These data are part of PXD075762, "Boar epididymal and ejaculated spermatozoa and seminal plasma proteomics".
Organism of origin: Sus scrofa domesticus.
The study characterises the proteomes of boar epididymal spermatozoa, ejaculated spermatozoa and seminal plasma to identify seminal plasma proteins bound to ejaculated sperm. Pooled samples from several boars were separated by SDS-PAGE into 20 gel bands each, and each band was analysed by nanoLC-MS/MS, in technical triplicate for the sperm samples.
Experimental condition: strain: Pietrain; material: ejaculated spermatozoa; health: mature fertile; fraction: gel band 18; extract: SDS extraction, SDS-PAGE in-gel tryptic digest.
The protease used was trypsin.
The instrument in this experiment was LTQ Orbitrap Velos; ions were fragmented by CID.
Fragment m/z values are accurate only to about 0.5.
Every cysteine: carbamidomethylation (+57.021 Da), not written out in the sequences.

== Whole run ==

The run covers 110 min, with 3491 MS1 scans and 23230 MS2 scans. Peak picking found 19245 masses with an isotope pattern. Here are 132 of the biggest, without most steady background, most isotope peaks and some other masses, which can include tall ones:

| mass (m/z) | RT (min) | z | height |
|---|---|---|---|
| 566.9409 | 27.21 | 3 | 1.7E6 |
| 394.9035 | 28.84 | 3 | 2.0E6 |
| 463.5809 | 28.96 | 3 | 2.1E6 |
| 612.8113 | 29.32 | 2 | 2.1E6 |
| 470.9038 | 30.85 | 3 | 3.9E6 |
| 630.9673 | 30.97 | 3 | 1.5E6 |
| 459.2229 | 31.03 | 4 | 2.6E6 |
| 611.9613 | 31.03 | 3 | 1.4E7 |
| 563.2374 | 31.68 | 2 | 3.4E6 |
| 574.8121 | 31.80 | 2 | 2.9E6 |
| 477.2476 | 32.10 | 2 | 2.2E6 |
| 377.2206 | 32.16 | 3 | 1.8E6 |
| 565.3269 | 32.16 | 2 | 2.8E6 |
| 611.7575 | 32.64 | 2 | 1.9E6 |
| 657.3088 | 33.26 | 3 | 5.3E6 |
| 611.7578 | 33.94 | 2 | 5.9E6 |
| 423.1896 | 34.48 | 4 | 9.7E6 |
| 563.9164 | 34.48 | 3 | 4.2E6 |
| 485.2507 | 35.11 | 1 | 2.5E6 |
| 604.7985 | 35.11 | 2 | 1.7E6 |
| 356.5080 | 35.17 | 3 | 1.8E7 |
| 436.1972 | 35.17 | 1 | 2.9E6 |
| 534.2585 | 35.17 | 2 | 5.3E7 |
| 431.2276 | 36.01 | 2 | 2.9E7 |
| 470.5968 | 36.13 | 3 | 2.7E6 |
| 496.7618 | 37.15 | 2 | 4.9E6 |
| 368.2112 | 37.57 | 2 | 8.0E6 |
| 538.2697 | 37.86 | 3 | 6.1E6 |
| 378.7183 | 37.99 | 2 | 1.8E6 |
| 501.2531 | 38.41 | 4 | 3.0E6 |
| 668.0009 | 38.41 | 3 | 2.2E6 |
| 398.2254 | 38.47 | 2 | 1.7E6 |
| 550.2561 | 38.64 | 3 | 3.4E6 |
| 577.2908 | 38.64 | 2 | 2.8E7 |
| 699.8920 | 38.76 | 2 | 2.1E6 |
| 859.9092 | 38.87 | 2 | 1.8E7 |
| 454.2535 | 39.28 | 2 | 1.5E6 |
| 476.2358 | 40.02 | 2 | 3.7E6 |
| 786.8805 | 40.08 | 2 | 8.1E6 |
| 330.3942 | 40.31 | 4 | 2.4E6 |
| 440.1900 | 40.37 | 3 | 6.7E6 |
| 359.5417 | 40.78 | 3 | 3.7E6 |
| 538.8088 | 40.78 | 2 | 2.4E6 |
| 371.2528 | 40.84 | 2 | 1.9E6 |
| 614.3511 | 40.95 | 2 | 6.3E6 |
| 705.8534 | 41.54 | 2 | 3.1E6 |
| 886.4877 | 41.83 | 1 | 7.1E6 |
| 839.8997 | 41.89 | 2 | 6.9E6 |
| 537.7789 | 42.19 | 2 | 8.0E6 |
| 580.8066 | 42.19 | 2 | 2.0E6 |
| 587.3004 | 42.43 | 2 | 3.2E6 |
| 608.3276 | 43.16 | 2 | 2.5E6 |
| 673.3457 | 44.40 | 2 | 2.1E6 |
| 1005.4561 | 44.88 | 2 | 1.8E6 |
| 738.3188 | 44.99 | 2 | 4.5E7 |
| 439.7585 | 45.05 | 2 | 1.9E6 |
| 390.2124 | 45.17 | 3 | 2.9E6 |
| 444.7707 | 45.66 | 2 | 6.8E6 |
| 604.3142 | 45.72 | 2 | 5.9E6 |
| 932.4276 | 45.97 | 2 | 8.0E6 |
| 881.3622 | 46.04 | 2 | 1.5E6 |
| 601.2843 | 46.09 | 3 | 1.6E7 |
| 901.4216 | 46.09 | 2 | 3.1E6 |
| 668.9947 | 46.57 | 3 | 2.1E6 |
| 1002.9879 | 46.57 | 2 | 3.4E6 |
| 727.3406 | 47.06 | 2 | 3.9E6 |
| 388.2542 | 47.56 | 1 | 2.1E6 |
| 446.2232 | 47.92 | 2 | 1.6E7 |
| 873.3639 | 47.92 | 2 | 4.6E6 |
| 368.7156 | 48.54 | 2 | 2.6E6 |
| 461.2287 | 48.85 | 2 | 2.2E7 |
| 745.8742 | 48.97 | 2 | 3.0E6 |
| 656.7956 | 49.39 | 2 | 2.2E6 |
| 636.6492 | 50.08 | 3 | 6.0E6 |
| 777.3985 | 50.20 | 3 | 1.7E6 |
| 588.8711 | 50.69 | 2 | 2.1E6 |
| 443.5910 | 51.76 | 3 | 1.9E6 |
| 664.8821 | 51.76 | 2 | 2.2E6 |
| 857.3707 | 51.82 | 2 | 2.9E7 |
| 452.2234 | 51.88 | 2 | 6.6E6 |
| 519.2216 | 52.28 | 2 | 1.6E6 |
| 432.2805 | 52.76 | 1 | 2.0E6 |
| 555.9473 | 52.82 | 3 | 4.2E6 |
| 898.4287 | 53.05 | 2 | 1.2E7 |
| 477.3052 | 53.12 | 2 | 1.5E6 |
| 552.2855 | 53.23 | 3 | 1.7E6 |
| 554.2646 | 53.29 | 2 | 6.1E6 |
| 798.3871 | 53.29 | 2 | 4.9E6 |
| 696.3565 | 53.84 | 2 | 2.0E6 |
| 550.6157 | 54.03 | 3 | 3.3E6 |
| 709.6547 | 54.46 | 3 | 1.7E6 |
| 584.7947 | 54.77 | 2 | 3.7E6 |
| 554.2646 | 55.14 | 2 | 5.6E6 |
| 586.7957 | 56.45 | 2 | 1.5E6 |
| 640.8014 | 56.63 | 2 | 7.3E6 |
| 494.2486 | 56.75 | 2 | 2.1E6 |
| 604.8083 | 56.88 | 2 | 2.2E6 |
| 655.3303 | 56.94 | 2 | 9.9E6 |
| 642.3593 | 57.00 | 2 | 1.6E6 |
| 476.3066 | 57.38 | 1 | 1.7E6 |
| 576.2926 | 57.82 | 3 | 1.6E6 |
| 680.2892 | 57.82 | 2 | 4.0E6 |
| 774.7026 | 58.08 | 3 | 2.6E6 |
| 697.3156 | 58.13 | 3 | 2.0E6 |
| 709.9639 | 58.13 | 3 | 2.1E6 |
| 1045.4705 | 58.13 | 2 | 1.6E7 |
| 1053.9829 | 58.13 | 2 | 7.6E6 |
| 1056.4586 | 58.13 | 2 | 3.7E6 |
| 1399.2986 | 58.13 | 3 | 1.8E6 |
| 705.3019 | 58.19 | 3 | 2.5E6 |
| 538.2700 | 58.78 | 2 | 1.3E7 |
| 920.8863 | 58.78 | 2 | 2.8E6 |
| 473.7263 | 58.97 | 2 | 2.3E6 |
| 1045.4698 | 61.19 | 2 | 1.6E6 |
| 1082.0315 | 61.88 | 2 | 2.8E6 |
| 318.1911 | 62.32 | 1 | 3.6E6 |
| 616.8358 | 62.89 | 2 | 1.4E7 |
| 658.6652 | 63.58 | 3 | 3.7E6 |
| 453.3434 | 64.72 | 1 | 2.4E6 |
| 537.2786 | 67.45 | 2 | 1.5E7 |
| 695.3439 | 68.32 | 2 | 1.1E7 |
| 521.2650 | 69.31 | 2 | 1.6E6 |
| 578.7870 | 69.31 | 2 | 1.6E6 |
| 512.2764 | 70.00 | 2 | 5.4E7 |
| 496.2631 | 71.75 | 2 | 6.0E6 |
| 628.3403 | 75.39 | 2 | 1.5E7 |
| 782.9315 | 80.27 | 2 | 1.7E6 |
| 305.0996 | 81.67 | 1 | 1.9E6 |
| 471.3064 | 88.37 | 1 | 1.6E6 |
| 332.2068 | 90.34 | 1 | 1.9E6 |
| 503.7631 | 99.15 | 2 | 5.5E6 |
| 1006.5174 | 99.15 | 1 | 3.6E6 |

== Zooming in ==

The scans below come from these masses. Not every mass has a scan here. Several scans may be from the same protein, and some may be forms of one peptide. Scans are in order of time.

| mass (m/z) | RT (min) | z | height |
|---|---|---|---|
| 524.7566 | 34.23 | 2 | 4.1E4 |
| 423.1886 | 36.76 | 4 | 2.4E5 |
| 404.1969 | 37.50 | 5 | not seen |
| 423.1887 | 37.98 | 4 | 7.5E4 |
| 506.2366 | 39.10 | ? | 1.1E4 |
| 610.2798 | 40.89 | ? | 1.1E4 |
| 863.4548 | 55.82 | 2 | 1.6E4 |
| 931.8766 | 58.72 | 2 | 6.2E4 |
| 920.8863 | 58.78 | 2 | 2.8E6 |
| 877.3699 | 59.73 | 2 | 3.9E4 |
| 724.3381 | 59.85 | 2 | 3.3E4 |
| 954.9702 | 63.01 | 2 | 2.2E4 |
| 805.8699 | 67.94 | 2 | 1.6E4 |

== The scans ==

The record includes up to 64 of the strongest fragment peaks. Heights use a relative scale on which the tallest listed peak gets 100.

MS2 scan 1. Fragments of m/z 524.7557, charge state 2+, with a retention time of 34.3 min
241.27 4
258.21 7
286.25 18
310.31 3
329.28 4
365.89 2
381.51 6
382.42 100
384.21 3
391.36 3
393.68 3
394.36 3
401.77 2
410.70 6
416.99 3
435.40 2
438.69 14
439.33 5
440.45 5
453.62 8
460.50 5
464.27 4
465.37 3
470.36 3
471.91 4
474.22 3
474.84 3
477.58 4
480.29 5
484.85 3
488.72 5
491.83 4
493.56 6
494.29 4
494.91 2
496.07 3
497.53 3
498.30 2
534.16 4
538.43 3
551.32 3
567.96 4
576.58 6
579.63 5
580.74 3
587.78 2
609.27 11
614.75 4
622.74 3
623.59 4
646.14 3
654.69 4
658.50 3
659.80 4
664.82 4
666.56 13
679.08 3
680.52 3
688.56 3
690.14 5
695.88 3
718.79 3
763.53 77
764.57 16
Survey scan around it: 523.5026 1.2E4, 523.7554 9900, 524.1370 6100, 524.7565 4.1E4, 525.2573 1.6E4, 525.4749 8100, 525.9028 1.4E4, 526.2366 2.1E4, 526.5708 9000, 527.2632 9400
Sequences that fit:
1. DGLPGAGNYGK - 0.99
From: Carbohydrate-binding protein AQN-1 (P26322)
Annotated peaks:
  538.43 y5
  609.27 y6
  666.56 y7
  763.53 y8
  382.42 y8(2+)
  438.69 y9(2+)
  286.25 b3
  764.57 y8 isotope

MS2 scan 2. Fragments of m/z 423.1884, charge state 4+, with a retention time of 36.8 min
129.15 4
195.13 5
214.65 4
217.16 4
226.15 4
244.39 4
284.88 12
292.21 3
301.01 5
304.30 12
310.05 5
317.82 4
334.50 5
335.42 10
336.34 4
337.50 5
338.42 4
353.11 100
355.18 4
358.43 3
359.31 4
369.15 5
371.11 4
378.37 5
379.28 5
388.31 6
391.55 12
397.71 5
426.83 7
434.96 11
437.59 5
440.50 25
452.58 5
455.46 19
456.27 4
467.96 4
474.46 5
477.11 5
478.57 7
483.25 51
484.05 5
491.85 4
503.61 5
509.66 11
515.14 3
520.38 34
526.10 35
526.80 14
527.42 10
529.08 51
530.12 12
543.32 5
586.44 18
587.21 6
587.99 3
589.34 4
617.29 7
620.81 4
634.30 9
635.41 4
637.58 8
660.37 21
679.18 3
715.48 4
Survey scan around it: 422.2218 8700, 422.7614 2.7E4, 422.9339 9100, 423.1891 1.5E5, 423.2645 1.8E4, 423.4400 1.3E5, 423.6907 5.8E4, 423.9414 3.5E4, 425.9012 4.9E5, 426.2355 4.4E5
Sequences that fit:
1. NEKFDFGHWGHCR - 0.85
From: Sperm-associated acrosin inhibitor (P26461)
Annotated peaks:
  284.88 y6(3+)
  455.46 y7(2+)
  353.11 y8(3+)
  586.44 y9(2+)
  440.50 y10(3+)
  483.25 y11(3+)
  526.10 y12(3+)
  634.30 b5
  391.55 b6(2+) or y9(3+)
  529.08 y4 or y8(2+)
  635.41 b5 isotope

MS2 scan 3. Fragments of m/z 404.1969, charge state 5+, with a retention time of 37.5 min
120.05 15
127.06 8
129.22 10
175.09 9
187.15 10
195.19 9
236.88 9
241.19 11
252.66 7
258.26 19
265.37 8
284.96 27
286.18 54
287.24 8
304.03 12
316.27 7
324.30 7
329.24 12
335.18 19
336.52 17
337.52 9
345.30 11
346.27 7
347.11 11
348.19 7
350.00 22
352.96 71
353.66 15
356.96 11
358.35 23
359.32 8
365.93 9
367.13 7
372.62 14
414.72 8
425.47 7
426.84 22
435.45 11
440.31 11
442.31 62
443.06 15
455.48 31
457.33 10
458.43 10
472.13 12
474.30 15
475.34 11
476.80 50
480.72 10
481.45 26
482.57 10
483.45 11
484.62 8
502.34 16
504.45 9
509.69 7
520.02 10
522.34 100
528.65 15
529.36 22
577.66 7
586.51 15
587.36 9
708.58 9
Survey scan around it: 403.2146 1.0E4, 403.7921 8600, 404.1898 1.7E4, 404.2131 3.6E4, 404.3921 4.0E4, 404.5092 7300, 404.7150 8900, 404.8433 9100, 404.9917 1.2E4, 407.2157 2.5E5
Sequences that fit:
1. GLRNQKFDFGHWGHCR at M+2 - 0.45
2. GLRN(+0.98)QKFDFGHWGHCR at M+1 - 0.45
3. GLRNQ(+0.98)KFDFGHWGHCR at M+1 - 0.05
From: Seminal plasma acrosin inhibitor A1 (P00999)
Annotated peaks for the first candidate:
  175.09 y1
  335.18 y2
  472.13 y3
  358.35 y5(2+)
  455.48 y7(2+)
  352.96 y8(3+)
  586.51 y9(2+)
  120.05 F immonium

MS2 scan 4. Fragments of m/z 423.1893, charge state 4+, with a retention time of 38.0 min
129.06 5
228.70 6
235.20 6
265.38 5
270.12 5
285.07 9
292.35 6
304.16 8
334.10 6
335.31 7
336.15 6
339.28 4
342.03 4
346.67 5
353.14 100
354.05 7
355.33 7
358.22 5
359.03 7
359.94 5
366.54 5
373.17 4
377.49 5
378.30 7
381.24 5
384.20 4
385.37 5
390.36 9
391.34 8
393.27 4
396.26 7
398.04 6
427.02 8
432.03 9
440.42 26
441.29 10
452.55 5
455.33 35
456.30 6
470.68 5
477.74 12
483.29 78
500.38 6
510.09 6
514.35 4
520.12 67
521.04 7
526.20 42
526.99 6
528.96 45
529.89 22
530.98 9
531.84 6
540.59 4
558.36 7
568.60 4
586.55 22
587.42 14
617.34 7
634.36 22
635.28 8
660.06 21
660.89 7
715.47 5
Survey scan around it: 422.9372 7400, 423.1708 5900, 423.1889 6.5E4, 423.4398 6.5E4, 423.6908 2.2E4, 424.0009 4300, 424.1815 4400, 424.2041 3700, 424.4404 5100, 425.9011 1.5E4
The same precursor as scan 2. Shared peaks include that scan's b5, y6(3+), y7(2+), y8(3+), y9(2+), y10(3+), y11(3+) and y12(3+).
Sequences that fit:
1. NEKFDFGHWGHCR - 0.85
From: Sperm-associated acrosin inhibitor (P26461)
Annotated peaks:
  427.02 y6(2+)
  285.07 y6(3+)
  455.33 y7(2+)
  528.96 y8(2+)
  353.14 y8(3+)
  586.55 y9(2+)
  660.06 y10(2+)
  440.42 y10(3+)
  483.29 y11(3+)
  526.20 y12(3+)
  634.36 b5
  635.28 b5 isotope

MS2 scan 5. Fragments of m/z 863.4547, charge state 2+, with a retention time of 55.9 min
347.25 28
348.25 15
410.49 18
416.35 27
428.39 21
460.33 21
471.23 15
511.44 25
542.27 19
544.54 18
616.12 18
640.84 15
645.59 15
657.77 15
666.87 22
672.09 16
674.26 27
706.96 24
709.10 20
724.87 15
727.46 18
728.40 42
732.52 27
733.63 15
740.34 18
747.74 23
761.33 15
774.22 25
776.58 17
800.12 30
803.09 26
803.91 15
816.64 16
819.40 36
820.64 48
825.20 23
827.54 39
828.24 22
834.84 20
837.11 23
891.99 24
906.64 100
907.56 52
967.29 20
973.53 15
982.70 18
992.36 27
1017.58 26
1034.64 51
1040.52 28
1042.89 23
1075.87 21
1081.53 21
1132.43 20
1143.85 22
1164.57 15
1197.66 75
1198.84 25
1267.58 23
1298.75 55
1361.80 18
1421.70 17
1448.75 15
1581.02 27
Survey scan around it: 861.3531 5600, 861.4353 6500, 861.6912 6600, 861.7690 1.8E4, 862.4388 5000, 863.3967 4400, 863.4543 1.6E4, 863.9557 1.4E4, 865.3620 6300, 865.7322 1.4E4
Sequences that fit:
1. SGIGLTYQSSSNALSIK - 0.99
From: Carbohydrate-binding protein AQN-1 (P26322)
Annotated peaks:
  347.25 y3
  460.33 y4
  645.59 y6
  732.52 y7
  819.40 y8
  410.49 y8(2+)
  906.64 y9
  1034.64 y10
  1197.66 y11
  1298.75 y12
  428.39 b5
  1081.53 b11
  1017.58 y10-NH3
  511.44 b6-H2O
  1361.80 b14-H2O
  1448.75 b15-H2O
  733.63 y7 isotope
  1198.84 y11 isotope

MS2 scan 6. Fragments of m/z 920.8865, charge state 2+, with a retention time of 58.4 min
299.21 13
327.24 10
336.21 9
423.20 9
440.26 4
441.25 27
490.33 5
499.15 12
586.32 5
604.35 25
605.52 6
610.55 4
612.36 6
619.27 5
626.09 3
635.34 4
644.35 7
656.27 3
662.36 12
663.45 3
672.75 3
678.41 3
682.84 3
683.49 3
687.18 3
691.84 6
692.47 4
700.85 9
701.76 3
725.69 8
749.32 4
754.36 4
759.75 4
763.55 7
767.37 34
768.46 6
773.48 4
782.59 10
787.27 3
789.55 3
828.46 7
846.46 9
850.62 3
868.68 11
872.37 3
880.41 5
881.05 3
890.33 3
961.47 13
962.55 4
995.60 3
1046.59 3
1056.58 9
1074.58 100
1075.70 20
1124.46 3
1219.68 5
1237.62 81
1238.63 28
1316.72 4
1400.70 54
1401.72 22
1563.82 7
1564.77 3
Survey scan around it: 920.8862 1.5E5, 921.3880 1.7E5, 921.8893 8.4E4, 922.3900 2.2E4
Sequences that fit:
1. TAGHSASSFDIYYYGDS - 0.99
From: Carbohydrate-binding protein AQN-1 (P26322)
Annotated peaks:
  441.25 y4
  604.35 y5
  767.37 y6
  880.41 y7
  995.60 y8
  1316.72 y11
  612.36 b7
  846.46 b9
  961.47 b10
  1074.58 b11
  1237.62 b12
  1400.70 b13
  700.85 b13(2+)
  1563.82 b14
  782.59 b14(2+)
  868.68 b16(2+)
  423.20 y4-H2O
  586.32 y5-H2O
  749.32 y6-H2O
  1124.46 y9-H2O
  828.46 b9-H2O
  1056.58 b11-H2O
  1219.68 b12-H2O
  1046.59 a11
  605.52 y5 isotope
  768.46 y6 isotope
  962.55 b10 isotope
  1075.70 b11 isotope
  1238.63 b12 isotope
  1401.72 b13 isotope
  1564.77 b14 isotope

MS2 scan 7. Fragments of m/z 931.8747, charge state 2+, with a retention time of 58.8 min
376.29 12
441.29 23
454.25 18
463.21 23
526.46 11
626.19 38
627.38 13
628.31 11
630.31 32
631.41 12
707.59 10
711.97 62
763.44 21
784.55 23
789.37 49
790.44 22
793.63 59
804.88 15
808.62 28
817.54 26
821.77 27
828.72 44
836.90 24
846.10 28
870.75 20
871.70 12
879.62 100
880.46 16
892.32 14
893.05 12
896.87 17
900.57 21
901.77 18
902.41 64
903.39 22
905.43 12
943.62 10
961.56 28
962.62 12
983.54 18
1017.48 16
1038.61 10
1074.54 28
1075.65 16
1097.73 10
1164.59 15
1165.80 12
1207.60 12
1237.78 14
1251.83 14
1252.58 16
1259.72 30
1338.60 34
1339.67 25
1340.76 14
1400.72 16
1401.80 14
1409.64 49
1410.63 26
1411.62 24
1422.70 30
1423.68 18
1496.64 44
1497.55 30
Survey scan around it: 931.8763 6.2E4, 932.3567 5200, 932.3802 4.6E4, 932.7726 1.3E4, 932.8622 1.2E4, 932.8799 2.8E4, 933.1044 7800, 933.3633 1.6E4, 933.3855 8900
Sequences that fit: no confident match

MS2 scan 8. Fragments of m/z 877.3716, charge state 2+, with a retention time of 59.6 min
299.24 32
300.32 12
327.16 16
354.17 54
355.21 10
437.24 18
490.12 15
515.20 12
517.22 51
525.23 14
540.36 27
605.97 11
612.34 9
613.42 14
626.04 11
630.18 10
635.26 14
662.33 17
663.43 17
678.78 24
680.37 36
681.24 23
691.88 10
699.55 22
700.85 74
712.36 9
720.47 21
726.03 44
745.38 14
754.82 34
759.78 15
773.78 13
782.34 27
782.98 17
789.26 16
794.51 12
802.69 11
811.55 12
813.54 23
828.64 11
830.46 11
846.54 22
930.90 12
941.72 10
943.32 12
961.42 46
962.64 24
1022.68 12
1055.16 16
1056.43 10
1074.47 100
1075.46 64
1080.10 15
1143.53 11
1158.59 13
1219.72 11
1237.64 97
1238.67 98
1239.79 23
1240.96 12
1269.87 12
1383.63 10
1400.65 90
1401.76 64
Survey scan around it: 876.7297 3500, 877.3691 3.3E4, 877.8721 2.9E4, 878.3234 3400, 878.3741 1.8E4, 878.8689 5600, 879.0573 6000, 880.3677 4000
Against scan 6, the neutral mass is about 87.03 Da lighter. The peaks in common include scan 6's b7, b9, b10, b11, b12, b13 and b13(2+). Shifted by that mass: that scan's y4 to 354.17 (y3 here), y5 to 517.22 (y4 here), y6 to 680.37 (y5 here).
Sequences that fit:
1. TAGHSASSFDIYYYGD - 0.99
From: Carbohydrate-binding protein AQN-1 (P26322)
Annotated peaks:
  354.17 y3
  517.22 y4
  680.37 y5
  525.23 b6
  612.34 b7
  846.54 b9
  961.42 b10
  1074.47 b11
  1237.64 b12
  1400.65 b13
  700.85 b13(2+)
  662.33 y5-H2O
  943.32 b10-H2O
  1056.43 b11-H2O
  1219.72 b12-H2O
  355.21 y3 isotope
  1075.46 b11 isotope
  1401.76 b13 isotope

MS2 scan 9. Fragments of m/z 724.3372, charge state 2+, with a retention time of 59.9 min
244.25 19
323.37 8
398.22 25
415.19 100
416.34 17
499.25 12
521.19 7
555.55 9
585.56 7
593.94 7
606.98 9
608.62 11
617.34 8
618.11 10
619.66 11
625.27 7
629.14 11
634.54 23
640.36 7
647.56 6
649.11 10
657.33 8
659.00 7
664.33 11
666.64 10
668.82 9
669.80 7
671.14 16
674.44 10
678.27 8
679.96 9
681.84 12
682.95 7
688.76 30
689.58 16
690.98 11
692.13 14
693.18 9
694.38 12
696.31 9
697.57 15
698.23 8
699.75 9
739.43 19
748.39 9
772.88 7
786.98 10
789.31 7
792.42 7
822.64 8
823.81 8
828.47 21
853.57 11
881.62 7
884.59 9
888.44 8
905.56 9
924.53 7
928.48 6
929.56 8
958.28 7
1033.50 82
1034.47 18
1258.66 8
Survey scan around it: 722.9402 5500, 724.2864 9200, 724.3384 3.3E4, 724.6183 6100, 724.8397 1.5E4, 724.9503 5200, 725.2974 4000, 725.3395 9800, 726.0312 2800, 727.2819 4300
Sequences that fit:
1. EYVEVQDGLPGAGN - 0.65
From: Carbohydrate-binding protein AQN-1 (P26322), if the peptide is right
Annotated peaks:
  415.19 y5
  828.47 y9
  521.19 b4
  748.39 b6
  1033.50 b9
  1258.66 b12
  398.22 y5-NH3
  416.34 y5 isotope
  1034.47 b9 isotope

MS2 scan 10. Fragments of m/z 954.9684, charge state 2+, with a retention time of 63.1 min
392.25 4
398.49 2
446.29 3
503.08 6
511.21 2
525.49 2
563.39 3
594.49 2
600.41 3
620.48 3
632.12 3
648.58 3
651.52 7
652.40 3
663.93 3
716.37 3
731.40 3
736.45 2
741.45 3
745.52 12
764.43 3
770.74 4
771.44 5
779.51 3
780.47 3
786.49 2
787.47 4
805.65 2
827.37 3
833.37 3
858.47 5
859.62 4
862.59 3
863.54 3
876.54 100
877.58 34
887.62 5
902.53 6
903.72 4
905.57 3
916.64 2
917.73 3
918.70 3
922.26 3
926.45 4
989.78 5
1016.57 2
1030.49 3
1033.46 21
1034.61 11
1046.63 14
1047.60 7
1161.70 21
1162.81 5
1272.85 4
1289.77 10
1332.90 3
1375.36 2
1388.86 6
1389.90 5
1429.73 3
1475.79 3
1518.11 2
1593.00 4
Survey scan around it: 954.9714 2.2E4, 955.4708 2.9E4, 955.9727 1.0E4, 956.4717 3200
Sequences that fit:
1. EYVEVQDGLPGAGNYGKL - 0.99
From: Carbohydrate-binding protein AQN-1 (P26322)
Annotated peaks:
  594.49 y5
  651.52 y6
  779.51 y8
  876.54 y9
  989.78 y10
  1046.63 y11
  1161.70 y12
  1289.77 y13
  1388.86 y14
  392.25 b3
  620.48 b5
  863.54 b7
  1033.46 b9
  1429.73 b14
  731.40 b6-NH3
  902.53 b8-H2O
  1016.57 b9-NH3
  652.40 y6 isotope
  877.58 y9 isotope
  903.72 b8-H2O isotope
  1034.61 b9 isotope
  1047.60 y11 isotope
  1162.81 y12 isotope
  1389.90 y14 isotope

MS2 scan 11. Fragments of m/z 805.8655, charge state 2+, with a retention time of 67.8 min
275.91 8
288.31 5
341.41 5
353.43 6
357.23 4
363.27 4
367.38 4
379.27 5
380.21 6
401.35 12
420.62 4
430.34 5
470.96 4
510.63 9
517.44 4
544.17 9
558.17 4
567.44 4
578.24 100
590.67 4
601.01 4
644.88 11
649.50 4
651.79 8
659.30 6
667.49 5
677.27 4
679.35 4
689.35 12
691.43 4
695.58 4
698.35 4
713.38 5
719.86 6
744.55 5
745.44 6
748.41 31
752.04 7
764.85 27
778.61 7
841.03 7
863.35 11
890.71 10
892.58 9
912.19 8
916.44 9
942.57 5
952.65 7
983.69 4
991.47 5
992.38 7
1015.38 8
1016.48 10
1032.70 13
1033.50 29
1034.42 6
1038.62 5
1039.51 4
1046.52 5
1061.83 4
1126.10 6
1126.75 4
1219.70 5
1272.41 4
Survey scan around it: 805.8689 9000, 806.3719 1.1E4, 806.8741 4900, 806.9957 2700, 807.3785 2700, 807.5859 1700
Relative to scan 10, the neutral mass is about 298.21 Da lighter. The peaks in common include scan 10's b9. Shifted by that mass: that scan's y9 to 578.24 (y6 here), y10 to 691.43 (y7 here), y13 to 991.47 (y10 here).
Sequences that fit:
1. EYVEVQDGLPGAGNY - 0.90
From: Carbohydrate-binding protein AQN-1 (P26322)
Annotated peaks:
  578.24 y6
  691.43 y7
  991.47 y10
  1219.70 y12
  1033.50 b9
  1015.38 b9-H2O
  1016.48 b9-NH3
  748.41 y8 or b6
  863.35 b7 or y9
  1034.42 b9 isotope

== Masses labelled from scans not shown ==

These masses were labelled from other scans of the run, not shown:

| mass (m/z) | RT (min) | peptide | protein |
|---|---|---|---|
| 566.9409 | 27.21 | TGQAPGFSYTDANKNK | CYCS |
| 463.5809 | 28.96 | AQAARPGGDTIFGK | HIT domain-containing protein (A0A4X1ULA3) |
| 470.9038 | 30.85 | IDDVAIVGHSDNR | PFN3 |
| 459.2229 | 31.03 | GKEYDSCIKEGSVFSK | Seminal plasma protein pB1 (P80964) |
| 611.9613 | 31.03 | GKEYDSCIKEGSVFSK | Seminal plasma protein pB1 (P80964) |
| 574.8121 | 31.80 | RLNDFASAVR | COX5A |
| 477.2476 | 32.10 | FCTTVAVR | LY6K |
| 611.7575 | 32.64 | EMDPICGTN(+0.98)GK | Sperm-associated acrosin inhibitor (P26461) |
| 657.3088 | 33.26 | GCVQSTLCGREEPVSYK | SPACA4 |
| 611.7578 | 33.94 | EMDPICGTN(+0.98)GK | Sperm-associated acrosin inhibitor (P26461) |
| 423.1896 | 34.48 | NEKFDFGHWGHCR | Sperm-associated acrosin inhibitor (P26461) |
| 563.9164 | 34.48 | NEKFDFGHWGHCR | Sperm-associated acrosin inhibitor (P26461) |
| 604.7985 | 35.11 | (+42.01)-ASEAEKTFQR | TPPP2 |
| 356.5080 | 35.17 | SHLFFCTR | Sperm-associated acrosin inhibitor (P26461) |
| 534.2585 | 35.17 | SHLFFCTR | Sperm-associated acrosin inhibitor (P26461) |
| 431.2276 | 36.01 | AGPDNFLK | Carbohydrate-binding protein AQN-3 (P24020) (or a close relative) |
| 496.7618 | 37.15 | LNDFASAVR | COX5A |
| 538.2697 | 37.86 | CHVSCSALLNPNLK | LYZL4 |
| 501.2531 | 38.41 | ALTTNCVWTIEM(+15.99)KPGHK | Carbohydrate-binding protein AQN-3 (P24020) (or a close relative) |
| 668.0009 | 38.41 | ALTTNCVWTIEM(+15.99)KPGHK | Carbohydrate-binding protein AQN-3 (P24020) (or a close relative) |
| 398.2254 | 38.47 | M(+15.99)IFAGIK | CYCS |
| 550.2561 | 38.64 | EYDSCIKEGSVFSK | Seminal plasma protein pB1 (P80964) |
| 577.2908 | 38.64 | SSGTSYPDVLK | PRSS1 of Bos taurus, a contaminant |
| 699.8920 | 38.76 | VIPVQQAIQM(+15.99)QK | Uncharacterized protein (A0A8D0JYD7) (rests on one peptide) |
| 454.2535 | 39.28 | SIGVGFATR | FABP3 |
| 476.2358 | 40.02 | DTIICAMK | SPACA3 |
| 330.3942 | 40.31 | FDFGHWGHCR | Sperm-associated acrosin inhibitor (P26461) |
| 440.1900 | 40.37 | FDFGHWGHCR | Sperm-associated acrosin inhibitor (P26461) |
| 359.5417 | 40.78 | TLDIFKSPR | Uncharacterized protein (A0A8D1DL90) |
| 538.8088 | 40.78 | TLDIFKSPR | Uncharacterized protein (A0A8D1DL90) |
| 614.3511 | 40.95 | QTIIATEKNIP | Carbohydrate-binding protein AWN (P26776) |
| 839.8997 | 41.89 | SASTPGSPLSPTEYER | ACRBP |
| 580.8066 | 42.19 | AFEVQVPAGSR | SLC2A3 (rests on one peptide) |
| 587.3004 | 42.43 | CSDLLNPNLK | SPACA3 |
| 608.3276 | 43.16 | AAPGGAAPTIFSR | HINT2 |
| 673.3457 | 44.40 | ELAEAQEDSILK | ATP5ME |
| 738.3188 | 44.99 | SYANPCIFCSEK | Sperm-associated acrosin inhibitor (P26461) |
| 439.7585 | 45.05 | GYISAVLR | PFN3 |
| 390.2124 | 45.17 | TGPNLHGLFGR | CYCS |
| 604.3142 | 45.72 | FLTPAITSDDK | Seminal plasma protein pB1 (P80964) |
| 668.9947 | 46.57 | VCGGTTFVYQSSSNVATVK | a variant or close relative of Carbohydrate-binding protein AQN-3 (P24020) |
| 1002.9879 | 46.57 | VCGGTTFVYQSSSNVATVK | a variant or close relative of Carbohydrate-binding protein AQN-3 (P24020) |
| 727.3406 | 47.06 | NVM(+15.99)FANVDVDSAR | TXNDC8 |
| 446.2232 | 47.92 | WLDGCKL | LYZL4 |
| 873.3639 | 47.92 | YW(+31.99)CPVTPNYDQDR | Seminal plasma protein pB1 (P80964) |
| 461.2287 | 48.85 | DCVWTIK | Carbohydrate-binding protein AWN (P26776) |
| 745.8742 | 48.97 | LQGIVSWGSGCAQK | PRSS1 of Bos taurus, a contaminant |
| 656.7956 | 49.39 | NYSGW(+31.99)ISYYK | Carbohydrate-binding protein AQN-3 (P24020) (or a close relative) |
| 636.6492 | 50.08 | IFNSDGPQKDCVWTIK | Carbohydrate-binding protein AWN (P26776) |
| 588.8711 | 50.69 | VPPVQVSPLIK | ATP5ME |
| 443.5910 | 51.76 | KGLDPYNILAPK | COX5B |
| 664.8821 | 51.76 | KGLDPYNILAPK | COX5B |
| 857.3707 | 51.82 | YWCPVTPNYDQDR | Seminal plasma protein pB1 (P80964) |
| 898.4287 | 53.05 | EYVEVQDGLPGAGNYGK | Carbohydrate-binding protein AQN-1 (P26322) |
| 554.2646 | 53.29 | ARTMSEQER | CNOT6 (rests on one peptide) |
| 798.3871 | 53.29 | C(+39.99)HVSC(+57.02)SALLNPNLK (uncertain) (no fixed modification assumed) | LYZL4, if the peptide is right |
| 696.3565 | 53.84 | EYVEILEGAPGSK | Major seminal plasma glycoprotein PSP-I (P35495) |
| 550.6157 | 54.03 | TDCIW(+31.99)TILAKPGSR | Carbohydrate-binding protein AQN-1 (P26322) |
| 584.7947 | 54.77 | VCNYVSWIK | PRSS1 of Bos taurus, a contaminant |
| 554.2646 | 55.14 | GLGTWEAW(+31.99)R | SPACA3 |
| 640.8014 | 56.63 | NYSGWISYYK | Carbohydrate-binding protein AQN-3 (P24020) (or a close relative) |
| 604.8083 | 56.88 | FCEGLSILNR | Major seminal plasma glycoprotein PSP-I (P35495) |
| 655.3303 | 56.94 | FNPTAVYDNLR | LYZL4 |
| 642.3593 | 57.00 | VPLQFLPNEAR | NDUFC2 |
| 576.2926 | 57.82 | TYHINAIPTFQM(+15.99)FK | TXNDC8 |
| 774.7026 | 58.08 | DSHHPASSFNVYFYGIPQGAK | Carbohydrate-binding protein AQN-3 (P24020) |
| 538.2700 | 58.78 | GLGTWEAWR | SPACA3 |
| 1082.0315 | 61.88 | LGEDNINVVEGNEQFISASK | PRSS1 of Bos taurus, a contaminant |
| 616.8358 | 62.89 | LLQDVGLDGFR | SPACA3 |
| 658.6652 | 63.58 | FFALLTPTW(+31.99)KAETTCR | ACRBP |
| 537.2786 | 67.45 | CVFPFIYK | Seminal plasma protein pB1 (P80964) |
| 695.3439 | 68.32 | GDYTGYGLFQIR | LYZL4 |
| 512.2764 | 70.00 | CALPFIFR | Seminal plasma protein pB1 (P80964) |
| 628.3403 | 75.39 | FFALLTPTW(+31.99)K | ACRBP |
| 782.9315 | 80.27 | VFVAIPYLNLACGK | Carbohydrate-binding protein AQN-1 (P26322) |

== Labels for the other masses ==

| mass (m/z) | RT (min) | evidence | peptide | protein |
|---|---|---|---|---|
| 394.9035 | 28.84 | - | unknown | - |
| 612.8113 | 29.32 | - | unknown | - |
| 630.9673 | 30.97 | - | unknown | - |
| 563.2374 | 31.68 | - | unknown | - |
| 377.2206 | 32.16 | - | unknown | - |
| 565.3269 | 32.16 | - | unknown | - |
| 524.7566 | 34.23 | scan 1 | DGLPGAGNYGK | Carbohydrate-binding protein AQN-1 (P26322) |
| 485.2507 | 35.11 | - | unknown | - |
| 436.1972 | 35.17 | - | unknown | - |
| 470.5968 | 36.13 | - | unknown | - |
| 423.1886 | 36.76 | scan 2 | NEKFDFGHWGHCR | Sperm-associated acrosin inhibitor (P26461) |
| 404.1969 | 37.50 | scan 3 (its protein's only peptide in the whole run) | GLRNQKFDFGHWGHCR at M+2 (uncertain) | Seminal plasma acrosin inhibitor A1 (P00999) (rests on one peptide) |
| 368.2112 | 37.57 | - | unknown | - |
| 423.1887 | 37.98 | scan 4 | NEKFDFGHWGHCR | Sperm-associated acrosin inhibitor (P26461) |
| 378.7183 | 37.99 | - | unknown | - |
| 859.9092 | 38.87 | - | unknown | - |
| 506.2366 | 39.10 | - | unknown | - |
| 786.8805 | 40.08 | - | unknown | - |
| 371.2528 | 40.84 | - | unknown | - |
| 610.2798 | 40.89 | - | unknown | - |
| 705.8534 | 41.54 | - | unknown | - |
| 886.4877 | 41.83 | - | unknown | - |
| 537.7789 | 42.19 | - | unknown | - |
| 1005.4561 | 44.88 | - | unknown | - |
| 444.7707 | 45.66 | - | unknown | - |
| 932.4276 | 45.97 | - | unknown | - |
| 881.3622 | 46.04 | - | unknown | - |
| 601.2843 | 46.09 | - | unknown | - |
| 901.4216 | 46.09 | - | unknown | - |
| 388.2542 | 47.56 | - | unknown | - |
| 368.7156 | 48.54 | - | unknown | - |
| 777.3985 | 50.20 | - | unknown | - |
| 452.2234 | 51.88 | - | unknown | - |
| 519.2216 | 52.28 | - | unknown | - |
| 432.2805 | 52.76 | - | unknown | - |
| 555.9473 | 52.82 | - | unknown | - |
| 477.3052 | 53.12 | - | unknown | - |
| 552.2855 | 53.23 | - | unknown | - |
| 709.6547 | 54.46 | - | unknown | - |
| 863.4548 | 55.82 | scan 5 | SGIGLTYQSSSNALSIK | Carbohydrate-binding protein AQN-1 (P26322) |
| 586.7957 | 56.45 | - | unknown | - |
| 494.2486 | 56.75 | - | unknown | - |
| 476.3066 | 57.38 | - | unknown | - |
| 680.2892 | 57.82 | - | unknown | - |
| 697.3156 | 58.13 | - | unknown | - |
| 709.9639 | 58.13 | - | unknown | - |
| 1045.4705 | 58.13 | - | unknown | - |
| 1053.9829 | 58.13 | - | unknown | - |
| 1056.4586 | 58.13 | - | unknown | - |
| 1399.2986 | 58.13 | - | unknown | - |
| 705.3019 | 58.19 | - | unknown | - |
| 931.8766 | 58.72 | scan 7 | unknown | - |
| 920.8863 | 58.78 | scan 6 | TAGHSASSFDIYYYGDS | Carbohydrate-binding protein AQN-1 (P26322) |
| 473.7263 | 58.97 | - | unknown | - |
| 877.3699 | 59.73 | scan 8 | TAGHSASSFDIYYYGD | Carbohydrate-binding protein AQN-1 (P26322) |
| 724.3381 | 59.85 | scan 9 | EYVEVQDGLPGAGN (uncertain) | Carbohydrate-binding protein AQN-1 (P26322), if the peptide is right |
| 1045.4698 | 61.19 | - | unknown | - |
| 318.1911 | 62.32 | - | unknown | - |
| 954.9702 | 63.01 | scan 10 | EYVEVQDGLPGAGNYGKL | Carbohydrate-binding protein AQN-1 (P26322) |
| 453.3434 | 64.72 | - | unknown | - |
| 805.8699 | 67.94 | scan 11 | EYVEVQDGLPGAGNY | Carbohydrate-binding protein AQN-1 (P26322) |
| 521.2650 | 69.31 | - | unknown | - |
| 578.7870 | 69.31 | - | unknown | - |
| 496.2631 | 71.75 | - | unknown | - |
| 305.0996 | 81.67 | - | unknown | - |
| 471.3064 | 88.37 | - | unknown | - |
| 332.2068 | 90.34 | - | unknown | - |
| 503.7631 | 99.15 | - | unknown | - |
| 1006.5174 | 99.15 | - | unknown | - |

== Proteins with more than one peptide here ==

- Scans 1, 5, 6, 8, 10 and 11: 6 peptides of Carbohydrate-binding protein AQN-1 (P26322). These scans cover residues 56-73, 75-91 and 95-111 of its 111 residues. Scan 9 may belong here too.